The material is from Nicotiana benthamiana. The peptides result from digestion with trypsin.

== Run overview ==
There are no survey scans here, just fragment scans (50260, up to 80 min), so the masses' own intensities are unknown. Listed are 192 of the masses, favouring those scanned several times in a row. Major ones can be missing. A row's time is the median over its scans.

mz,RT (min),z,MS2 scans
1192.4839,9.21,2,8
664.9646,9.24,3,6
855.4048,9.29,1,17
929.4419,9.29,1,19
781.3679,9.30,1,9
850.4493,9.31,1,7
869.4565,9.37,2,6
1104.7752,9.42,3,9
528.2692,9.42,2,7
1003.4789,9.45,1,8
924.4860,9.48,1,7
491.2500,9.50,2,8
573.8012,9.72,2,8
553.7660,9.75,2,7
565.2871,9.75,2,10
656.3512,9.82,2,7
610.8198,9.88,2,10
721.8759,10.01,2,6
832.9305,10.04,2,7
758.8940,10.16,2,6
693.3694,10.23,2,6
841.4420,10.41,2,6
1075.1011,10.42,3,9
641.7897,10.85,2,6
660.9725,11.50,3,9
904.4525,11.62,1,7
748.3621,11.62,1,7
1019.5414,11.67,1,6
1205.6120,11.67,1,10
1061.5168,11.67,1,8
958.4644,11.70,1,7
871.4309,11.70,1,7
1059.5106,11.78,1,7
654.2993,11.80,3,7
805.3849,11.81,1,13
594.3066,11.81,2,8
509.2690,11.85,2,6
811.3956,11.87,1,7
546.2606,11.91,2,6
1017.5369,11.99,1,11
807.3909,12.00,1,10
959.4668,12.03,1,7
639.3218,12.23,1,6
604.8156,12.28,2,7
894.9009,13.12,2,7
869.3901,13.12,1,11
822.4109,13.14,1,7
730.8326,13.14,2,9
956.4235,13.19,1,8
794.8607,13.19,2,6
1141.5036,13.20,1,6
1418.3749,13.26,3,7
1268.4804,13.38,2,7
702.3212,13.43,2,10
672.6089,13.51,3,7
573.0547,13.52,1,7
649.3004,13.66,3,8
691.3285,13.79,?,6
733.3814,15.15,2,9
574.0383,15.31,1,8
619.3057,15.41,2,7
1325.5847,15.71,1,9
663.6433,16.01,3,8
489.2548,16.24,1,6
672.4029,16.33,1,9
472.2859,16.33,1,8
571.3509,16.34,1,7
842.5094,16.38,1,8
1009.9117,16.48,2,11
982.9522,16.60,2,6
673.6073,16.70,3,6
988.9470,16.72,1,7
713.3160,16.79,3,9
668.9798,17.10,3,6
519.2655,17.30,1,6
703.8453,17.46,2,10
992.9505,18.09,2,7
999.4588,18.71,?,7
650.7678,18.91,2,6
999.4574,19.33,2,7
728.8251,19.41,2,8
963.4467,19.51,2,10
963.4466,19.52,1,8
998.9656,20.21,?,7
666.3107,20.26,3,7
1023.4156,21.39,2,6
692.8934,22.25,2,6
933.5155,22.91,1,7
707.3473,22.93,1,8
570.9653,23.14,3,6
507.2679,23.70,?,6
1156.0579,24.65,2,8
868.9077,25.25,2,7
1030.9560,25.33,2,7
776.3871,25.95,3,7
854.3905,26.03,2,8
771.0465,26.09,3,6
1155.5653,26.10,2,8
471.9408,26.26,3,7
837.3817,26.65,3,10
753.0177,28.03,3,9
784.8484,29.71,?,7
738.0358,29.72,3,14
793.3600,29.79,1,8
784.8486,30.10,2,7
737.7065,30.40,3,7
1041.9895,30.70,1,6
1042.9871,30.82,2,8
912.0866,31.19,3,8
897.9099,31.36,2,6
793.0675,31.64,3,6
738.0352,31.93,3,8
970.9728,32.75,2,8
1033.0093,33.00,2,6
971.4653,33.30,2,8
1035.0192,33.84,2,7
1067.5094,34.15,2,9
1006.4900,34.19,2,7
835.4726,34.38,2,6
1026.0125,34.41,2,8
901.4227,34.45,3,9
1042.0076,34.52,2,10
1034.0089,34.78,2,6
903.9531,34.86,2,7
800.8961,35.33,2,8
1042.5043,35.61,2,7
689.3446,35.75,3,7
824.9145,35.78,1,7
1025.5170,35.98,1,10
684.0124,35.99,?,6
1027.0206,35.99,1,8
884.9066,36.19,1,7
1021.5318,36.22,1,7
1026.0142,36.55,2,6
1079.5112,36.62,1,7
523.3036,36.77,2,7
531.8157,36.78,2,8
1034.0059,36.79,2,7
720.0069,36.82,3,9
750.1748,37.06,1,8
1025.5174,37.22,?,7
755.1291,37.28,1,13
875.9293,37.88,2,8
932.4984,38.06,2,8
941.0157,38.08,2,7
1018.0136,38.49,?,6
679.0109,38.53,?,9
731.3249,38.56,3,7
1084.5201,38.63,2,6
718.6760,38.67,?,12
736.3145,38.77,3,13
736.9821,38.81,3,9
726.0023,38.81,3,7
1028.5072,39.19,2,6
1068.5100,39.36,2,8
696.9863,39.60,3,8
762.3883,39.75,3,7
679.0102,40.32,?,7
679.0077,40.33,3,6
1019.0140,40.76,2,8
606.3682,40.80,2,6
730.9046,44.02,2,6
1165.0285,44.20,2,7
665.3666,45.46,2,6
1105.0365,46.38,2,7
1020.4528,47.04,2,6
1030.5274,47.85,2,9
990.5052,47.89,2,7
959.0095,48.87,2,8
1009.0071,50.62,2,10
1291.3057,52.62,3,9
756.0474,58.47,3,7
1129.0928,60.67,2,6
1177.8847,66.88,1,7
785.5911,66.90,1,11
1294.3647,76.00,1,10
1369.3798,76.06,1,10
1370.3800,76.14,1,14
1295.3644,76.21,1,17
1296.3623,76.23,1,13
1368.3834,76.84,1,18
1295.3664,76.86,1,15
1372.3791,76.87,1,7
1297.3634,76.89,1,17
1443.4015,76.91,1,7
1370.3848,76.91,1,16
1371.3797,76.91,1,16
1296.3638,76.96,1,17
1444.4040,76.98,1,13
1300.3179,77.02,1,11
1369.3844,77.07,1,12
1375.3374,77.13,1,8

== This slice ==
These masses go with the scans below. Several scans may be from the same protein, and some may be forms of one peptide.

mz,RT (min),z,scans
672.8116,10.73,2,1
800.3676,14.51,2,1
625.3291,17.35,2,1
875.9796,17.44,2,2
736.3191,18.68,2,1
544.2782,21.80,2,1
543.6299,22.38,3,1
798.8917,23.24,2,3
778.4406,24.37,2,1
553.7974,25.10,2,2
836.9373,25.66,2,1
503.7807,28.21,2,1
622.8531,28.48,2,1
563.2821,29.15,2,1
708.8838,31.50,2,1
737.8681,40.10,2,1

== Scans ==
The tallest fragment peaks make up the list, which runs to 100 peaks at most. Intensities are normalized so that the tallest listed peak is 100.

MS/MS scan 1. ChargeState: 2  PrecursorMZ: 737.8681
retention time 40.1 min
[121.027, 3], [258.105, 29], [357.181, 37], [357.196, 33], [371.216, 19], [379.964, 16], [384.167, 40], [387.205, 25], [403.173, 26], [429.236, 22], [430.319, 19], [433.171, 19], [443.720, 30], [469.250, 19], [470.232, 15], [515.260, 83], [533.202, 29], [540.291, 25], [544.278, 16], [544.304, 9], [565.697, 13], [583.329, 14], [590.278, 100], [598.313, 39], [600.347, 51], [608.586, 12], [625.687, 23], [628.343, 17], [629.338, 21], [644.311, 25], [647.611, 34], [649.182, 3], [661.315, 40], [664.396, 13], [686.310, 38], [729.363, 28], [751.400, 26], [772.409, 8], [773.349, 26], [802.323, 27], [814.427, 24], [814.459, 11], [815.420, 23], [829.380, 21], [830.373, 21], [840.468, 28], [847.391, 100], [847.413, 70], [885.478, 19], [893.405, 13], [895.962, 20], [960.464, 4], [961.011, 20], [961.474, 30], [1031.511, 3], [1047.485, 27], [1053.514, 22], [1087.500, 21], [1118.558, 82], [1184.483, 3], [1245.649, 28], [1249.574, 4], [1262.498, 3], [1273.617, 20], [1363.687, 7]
First choice: LGWASLWAGEEAGK
Conf.: 90%
Fragment assignments: {"357.196": "b3", "387.205": "int. SLW", "515.260": "b5", "590.278": "y6", "600.347": "a6", "628.343": "b6", "644.311": "y12-NH3 2+", "661.315": "y7", "729.363": "precursor-NH3 2+", "814.427": "b7", "829.380": "y8-H2O", "830.373": "y8-NH3", "847.391": "y8", "885.478": "b8", "960.464": "y9", "1053.514": "b10-H2O", "1118.558": "y11"}

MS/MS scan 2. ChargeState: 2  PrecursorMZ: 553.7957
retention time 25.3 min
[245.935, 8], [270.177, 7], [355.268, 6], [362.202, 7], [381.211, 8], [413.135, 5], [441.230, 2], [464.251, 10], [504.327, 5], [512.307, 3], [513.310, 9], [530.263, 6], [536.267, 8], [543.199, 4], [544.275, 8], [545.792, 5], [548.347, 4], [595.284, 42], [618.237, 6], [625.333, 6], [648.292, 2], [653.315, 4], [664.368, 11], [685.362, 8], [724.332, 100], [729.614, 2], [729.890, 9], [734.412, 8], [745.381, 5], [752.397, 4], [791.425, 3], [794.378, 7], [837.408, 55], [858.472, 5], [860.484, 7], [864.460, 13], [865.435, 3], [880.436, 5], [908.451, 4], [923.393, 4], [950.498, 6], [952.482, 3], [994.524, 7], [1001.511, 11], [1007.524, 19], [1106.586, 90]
First choice: VGLLEMSTTR
Conf.: 99%
Fragment assignments: {"270.177": "b3", "464.251": "y4", "512.307": "b5", "595.284": "y5", "625.333": "b6-H2O", "724.332": "y6", "837.408": "y7", "950.498": "y8", "1007.524": "y9", "1106.586": "precursor"}

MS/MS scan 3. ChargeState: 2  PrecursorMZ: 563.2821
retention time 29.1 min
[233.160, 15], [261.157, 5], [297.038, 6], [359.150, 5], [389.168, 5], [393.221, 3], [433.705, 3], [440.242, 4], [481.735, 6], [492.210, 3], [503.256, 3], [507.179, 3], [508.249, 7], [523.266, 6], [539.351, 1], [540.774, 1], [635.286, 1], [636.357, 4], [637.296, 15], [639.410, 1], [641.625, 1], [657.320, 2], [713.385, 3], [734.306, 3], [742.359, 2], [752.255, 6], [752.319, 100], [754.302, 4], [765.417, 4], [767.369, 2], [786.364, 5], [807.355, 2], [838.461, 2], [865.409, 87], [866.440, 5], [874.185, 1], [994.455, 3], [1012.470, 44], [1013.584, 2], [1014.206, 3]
First choice: IFIDEDFAR
Conf.: 99%
Fragment assignments: {"261.157": "b2", "393.221": "y3", "508.249": "y4", "637.296": "y5", "734.306": "y6-H2O", "752.319": "y6", "865.409": "y7", "994.455": "y8-H2O", "1012.470": "y8"}

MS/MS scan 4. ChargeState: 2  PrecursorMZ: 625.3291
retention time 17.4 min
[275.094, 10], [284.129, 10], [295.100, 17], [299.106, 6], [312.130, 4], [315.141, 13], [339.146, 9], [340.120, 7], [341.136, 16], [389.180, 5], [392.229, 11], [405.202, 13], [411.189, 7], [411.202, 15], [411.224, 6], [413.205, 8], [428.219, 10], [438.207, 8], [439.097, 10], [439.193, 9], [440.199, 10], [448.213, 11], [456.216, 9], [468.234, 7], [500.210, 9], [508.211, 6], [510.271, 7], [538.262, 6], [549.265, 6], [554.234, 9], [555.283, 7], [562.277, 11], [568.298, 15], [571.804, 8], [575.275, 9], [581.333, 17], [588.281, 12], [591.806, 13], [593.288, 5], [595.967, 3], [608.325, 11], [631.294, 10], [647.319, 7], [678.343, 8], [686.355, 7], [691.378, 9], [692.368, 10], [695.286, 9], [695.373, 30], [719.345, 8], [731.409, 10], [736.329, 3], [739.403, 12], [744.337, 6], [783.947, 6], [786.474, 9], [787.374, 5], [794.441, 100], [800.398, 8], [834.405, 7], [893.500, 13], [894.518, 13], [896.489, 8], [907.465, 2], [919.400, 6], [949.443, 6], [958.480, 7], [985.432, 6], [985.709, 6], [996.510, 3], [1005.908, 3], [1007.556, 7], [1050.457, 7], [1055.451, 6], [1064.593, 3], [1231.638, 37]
First choice: GGGANVVNLGYTK
Conf.: 99%
Fragment assignments: {"339.146": "b5-H2O", "340.120": "b5-NH3", "411.224": "y3", "438.207": "b6-H2O", "439.193": "b6-NH3", "456.216": "b6", "538.262": "b7-NH3", "555.283": "b7", "568.298": "y11 2+", "581.333": "y5", "678.343": "y6-NH3", "695.373": "y6", "794.441": "y7", "893.500": "y8", "1007.556": "y9"}

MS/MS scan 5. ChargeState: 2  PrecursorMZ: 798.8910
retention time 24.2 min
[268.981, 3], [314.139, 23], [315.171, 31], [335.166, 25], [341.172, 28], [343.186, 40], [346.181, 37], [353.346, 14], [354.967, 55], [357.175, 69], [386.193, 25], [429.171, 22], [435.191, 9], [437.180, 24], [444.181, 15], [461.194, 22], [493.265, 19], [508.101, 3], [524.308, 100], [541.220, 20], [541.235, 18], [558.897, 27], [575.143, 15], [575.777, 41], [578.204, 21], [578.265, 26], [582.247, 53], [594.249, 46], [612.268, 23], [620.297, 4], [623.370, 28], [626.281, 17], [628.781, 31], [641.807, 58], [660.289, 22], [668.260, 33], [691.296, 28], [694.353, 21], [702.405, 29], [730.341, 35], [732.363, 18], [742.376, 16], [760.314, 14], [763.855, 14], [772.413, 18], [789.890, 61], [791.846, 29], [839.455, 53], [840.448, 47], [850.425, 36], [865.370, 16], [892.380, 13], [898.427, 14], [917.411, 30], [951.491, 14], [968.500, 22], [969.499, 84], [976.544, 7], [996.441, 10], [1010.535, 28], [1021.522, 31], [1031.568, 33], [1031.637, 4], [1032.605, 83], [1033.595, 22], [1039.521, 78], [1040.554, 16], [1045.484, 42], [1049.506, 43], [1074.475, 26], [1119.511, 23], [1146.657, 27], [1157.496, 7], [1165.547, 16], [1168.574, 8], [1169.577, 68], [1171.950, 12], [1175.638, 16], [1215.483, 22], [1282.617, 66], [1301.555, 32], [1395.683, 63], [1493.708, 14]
First choice: NSLNEAESEVTYLK
Conf.: 99%
Fragment assignments: {"315.171": "b3", "357.175": "int. LNE", "524.308": "y4", "541.220": "b5-NH3", "575.777": "y10-H2O 2+", "612.268": "b6-NH3", "623.370": "y5", "641.807": "y11 2+", "789.890": "precursor-H2O 2+", "839.455": "y7", "968.500": "y8", "1021.522": "y9-H2O", "1039.521": "y9", "1157.496": "b11-NH3", "1168.574": "y10", "1282.617": "y11", "1395.683": "y12"}

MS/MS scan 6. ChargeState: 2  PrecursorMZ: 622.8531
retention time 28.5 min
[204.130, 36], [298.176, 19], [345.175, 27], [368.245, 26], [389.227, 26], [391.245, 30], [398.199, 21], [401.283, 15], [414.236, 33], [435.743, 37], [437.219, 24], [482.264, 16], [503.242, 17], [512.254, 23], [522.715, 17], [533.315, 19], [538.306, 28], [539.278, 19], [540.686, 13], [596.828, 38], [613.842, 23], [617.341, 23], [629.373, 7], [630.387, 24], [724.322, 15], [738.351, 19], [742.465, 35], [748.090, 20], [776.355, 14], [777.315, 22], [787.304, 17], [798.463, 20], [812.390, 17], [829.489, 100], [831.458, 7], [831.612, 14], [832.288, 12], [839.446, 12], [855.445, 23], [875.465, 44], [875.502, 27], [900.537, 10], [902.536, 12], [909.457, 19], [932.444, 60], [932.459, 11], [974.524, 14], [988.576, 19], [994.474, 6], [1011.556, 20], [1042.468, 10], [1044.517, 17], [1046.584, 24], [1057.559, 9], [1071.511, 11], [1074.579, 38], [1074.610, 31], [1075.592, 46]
First choice: AVSSASLNNLLR
Conf.: 99%
Fragment assignments: {"345.175": "b4", "398.199": "b5-H2O", "401.283": "y3", "503.242": "b6", "613.842": "precursor-H2O 2+", "629.373": "y5", "742.465": "y6", "829.489": "y7", "900.537": "y8", "1057.559": "y10-NH3", "1074.579": "y10"}

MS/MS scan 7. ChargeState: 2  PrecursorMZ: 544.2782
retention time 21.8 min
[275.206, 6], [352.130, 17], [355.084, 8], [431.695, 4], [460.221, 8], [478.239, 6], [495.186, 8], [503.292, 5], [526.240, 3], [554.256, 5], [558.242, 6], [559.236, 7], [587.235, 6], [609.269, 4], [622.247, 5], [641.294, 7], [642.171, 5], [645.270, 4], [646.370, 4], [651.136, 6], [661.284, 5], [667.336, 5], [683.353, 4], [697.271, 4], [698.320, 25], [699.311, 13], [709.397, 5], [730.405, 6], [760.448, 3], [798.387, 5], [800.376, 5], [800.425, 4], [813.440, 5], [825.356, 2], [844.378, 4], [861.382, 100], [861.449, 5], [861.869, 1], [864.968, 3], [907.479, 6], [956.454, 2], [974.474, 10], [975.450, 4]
First choice: LLYGYMAEK
Conf.: 95%
Fragment assignments: {"460.221": "y4-H2O", "478.239": "y4", "641.294": "y5", "698.320": "y6", "861.382": "y7", "956.454": "y8-H2O", "974.474": "y8"}

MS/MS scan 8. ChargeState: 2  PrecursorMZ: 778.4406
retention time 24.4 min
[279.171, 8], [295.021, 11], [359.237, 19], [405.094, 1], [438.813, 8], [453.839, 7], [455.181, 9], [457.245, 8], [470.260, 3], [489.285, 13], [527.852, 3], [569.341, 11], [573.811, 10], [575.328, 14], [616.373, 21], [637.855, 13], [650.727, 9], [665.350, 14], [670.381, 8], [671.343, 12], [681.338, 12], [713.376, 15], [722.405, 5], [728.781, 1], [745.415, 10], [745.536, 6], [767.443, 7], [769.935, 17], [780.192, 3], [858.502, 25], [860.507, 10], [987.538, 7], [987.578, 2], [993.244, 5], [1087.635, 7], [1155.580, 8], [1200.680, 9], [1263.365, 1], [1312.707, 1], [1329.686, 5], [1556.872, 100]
First choice: LLENVELEKEALR
Conf.: 99%
Fragment assignments: {"359.237": "y3", "470.260": "b4", "616.373": "y5", "665.350": "y11 2+", "681.338": "b6-NH3", "713.376": "y12-NH3 2+", "745.415": "y6", "858.502": "y7", "987.538": "y8", "1329.686": "y11"}

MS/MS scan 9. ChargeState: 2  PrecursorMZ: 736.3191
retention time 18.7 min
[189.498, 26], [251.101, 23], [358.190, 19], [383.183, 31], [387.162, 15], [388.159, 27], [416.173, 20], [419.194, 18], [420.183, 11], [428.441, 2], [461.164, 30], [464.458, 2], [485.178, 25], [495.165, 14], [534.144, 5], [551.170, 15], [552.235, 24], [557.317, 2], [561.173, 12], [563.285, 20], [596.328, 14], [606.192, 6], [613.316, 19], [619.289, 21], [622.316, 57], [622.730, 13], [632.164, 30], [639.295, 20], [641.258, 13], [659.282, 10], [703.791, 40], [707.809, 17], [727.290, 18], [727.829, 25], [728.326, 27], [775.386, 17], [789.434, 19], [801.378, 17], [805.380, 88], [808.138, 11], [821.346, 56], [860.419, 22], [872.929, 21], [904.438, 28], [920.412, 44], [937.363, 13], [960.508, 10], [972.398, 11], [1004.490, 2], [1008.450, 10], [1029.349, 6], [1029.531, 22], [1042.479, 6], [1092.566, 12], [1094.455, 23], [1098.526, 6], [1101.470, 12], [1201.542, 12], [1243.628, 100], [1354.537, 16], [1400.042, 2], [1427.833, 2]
First choice: VDYSSVSDEEWR
Conf.: 90%
Fragment assignments: {"552.235": "b5", "619.289": "y4", "821.346": "y6", "920.412": "y7", "1094.455": "y9", "1354.537": "y11-H2O"}

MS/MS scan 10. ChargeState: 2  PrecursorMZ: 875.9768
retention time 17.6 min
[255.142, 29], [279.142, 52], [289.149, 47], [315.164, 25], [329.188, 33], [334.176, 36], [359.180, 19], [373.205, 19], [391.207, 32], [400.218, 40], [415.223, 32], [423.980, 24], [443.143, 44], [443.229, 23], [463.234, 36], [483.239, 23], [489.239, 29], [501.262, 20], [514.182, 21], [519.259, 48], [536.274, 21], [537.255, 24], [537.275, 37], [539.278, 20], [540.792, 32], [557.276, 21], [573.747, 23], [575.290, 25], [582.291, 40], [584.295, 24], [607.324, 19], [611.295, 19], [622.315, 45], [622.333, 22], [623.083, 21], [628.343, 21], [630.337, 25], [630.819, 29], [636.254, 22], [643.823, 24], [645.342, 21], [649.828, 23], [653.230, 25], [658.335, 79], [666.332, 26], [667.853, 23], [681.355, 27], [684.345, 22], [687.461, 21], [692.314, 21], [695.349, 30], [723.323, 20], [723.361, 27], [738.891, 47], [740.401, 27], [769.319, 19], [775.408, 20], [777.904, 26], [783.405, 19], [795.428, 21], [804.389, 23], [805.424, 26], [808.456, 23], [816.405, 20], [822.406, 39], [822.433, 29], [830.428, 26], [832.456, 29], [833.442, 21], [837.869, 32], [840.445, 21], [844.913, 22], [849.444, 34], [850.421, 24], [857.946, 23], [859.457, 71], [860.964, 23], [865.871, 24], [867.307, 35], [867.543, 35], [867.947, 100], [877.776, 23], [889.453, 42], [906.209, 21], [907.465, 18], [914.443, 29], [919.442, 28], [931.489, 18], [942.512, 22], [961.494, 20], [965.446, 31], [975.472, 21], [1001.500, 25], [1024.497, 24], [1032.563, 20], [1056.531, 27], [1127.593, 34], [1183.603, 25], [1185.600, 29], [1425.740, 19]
First choice: unknown

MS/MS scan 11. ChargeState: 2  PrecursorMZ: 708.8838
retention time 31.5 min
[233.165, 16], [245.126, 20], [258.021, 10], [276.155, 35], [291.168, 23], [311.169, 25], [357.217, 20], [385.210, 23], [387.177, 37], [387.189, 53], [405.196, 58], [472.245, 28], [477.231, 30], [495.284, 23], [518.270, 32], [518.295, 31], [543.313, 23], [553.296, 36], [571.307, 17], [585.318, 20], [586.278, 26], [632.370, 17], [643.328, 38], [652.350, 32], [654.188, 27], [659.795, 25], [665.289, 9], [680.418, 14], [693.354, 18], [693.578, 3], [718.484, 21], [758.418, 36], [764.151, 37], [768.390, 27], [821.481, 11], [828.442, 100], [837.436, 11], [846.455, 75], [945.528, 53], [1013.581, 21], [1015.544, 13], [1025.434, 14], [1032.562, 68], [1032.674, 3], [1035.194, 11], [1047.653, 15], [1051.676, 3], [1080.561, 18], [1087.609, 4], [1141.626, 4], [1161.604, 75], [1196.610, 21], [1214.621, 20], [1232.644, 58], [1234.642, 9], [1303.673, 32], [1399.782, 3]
First choice: LAAESVQSLLEEK
Conf.: 99%
Fragment assignments: {"276.155": "y2", "357.217": "a4", "385.210": "b4", "387.189": "y3-H2O", "405.196": "y3", "472.245": "b5", "543.313": "a6", "553.296": "b6-H2O", "571.307": "b6", "643.328": "y12-H2O 2+", "652.350": "y12 2+", "768.390": "b8-H2O", "828.442": "y7-H2O", "846.455": "y7", "945.528": "y8", "1015.544": "y9-NH3", "1032.562": "y9", "1141.626": "b11", "1161.604": "y10", "1214.621": "y11-H2O", "1232.644": "y11", "1303.673": "y12"}

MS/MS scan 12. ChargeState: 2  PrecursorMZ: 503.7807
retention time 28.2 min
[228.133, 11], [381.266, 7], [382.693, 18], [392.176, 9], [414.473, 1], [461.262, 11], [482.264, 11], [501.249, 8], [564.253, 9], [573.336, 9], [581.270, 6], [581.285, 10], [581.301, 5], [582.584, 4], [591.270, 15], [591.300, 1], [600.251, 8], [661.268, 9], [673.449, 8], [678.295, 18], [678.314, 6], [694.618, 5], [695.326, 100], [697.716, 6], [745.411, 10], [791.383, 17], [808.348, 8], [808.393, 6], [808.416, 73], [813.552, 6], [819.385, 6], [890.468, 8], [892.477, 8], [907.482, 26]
First choice: VVLNFMQR
Conf.: 99%
Fragment assignments: {"228.133": "int. LN", "564.253": "y4-NH3", "573.336": "b5", "581.285": "y4", "678.295": "y5-NH3", "695.326": "y5", "791.383": "y6-NH3", "808.416": "y6", "890.468": "y7-NH3", "907.482": "y7"}

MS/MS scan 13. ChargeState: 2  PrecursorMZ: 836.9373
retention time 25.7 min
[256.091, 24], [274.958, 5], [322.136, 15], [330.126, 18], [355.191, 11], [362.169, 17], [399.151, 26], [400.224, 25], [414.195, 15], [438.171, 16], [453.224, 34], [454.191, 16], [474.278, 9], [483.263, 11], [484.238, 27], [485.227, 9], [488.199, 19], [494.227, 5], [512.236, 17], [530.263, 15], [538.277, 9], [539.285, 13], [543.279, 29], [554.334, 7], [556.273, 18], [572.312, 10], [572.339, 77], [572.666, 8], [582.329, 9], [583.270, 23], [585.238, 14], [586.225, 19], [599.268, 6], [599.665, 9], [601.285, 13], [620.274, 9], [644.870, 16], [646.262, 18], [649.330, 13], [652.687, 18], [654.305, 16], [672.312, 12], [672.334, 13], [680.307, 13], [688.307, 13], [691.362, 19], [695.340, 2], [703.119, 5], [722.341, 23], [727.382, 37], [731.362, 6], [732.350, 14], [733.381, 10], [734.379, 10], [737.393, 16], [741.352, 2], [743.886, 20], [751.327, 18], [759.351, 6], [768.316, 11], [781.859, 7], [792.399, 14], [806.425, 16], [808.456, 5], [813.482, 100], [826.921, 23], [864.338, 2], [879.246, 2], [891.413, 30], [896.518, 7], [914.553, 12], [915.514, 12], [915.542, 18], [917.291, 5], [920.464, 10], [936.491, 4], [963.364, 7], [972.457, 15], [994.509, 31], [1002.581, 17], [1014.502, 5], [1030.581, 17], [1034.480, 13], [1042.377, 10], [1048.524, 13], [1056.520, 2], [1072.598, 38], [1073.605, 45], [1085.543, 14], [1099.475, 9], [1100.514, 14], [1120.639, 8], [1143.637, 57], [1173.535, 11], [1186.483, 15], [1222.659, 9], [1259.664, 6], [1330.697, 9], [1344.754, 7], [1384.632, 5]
First choice: EAESLAASTGALPSLQK
Conf.: 90%
Fragment assignments: {"330.126": "b3", "399.151": "b4-H2O", "512.236": "b5-H2O", "554.334": "y5-H2O", "572.339": "y5", "583.270": "b6-H2O", "601.285": "b6", "654.305": "b7-H2O", "672.312": "b7", "759.351": "b8", "813.482": "y8", "896.518": "y9-H2O", "1072.598": "y11", "1073.605": "y11 iso1", "1143.637": "y12"}

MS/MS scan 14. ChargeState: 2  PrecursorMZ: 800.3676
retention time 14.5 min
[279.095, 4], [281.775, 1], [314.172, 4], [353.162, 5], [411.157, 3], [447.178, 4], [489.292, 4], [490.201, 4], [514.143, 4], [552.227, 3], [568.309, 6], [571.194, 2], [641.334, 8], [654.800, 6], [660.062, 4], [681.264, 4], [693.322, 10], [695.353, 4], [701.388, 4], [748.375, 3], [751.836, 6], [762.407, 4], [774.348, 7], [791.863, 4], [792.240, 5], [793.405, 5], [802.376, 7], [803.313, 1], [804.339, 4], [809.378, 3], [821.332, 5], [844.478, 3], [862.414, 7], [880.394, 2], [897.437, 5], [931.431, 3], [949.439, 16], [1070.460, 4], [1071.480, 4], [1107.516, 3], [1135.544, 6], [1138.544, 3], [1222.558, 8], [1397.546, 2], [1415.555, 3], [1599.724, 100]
Relative to scan 9, this peptide measures about 128.10 Da heavier. Shared peaks include that scan's b5. Moved by the same mass: that scan's y6 to 949.439 (y7 here), y9 to 1222.558 (y10 here).
First choice: VDYSSVSDEEWRK
Conf.: 99%
Fragment assignments: {"489.292": "y3", "552.227": "b5", "693.322": "y11 2+", "791.863": "precursor-NH3 2+", "862.414": "y6", "931.431": "y7-H2O", "949.439": "y7", "1135.544": "y9", "1222.558": "y10", "1599.724": "precursor"}

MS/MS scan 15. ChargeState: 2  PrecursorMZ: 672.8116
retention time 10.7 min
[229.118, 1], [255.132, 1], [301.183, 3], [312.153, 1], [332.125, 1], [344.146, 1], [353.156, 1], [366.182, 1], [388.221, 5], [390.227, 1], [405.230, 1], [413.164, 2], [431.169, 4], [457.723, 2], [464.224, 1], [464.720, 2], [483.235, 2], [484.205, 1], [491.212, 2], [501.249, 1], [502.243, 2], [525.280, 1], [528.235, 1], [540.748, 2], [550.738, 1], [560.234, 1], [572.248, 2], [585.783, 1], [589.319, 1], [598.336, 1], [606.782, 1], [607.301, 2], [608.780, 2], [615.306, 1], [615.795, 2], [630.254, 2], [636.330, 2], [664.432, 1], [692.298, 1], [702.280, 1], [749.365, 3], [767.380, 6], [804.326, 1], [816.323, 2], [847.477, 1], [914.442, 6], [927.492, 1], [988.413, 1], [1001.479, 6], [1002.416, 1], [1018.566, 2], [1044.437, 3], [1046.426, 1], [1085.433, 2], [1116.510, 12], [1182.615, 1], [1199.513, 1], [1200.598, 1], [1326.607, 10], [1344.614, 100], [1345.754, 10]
First choice: DIDSFNQHSPGK
Conf.: 99%
Fragment assignments: {"229.118": "b2", "301.183": "y3", "344.146": "b3", "353.156": "int. QHS", "388.221": "y4", "413.164": "b4-H2O", "431.169": "b4", "457.723": "y8 2+", "501.249": "y9 2+", "525.280": "y5", "560.234": "b5-H2O", "606.782": "y11-NH3 2+", "615.306": "y11 2+", "692.298": "b6", "749.365": "y7-H2O", "767.380": "y7", "914.442": "y8", "1001.479": "y9", "1044.437": "b9", "1116.510": "y10", "1344.614": "precursor"}

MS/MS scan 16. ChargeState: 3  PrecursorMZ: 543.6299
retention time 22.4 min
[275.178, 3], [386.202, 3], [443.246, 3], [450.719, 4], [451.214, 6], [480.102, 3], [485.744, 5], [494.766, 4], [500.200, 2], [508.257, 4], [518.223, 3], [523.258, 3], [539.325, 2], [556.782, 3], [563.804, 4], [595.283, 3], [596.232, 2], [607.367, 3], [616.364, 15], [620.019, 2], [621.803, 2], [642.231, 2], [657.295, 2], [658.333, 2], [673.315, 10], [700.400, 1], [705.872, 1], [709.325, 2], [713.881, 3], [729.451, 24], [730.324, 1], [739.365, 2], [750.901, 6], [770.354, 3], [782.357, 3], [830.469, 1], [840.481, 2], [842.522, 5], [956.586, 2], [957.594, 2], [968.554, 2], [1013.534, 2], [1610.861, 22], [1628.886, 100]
First choice: KGDDEKNILLENLK
Conf.: 99%
Fragment assignments: {"450.719": "b8 2+", "563.804": "b10 2+", "607.367": "y10 2+", "616.364": "y5", "673.315": "b6", "713.881": "y12-NH3 2+", "729.451": "y6", "750.901": "y13 2+", "842.522": "y7", "956.586": "y8", "1013.534": "b9", "1628.886": "precursor"}

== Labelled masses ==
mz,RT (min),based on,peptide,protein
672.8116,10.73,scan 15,DIDSFNQHSPGK,SGS3
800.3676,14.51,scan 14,VDYSSVSDEEWRK,"Peptide methionine sulfoxide reductase B1, chloroplastic (A0AC58T4R2)"
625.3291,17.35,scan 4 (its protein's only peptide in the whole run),GGGANVVNLGYTK,Aquaporin PIP1-7 (A0A1U7V8P7) (rests on one peptide)
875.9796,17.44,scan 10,no label,-
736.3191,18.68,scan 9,VDYSSVSDEEWR,"Peptide methionine sulfoxide reductase B1, chloroplastic (A0AC58T4R2)"
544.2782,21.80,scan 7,LLYGYMAEK,SGS3
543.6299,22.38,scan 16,KGDDEKNILLENLK,"WEB family protein At3g02930, chloroplastic (A0A1U7WQ77)"
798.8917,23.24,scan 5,NSLNEAESEVTYLK,"WEB family protein At3g02930, chloroplastic (A0A1U7WQ77)"
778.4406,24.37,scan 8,LLENVELEKEALR,"WEB family protein At3g02930, chloroplastic (A0A1U7WQ77)"
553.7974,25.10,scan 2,VGLLEMSTTR,"WEB family protein At3g02930, chloroplastic (A0A1U7WQ77)"
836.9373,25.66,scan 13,EAESLAASTGALPSLQK,Uncharacterized protein LOC104228099 isoform X1 (A0A1U7WFQ8)
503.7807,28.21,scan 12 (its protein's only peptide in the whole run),VVLNFMQR,QPT1b (or a close relative) (rests on one peptide)
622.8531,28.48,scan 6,AVSSASLNNLLR,Uncharacterized protein LOC104228099 isoform X1 (A0A1U7WFQ8)
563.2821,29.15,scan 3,IFIDEDFAR,Uncharacterized protein LOC104228099 isoform X1 (A0A1U7WFQ8)
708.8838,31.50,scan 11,LAAESVQSLLEEK,"WEB family protein At3g02930, chloroplastic (A0A1U7WQ77)"
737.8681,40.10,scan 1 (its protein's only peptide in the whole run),LGWASLWAGEEAGK,"Outer envelope pore protein 37, chloroplastic (A0A1U7W733) (rests on one peptide)"

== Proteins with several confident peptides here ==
- Scans 2, 5, 8, 11 and 16: 5 peptides of WEB family protein At3g02930, chloroplastic (LOC104226185, A0A1U7WQ77, Nicotiana sylvestris). These scans cover residues 320-346, 492-501, 550-562 and 714-727 of its 966 residues.
- Scans 3, 6 and 13: 3 peptides of Uncharacterized protein LOC104228099 isoform X1 (LOC104228099, A0A1U7WFQ8, Nicotiana sylvestris). These scans cover residues 16-32, 111-122 and 430-438 of its 533 residues.
- Scans 7 and 15: 2 peptides of Suppressor of gene silencing 3 (SGS3, X4YFK1, Nicotiana benthamiana). These scans cover residues 413-421 and 423-434 of its 635 residues.
- Scans 9 and 14: 2 peptides of Peptide methionine sulfoxide reductase B1, chloroplastic (LOC107775816, A0AC58T4R2, Nicotiana tabacum). These scans cover residues 97-109 of its 226 residues.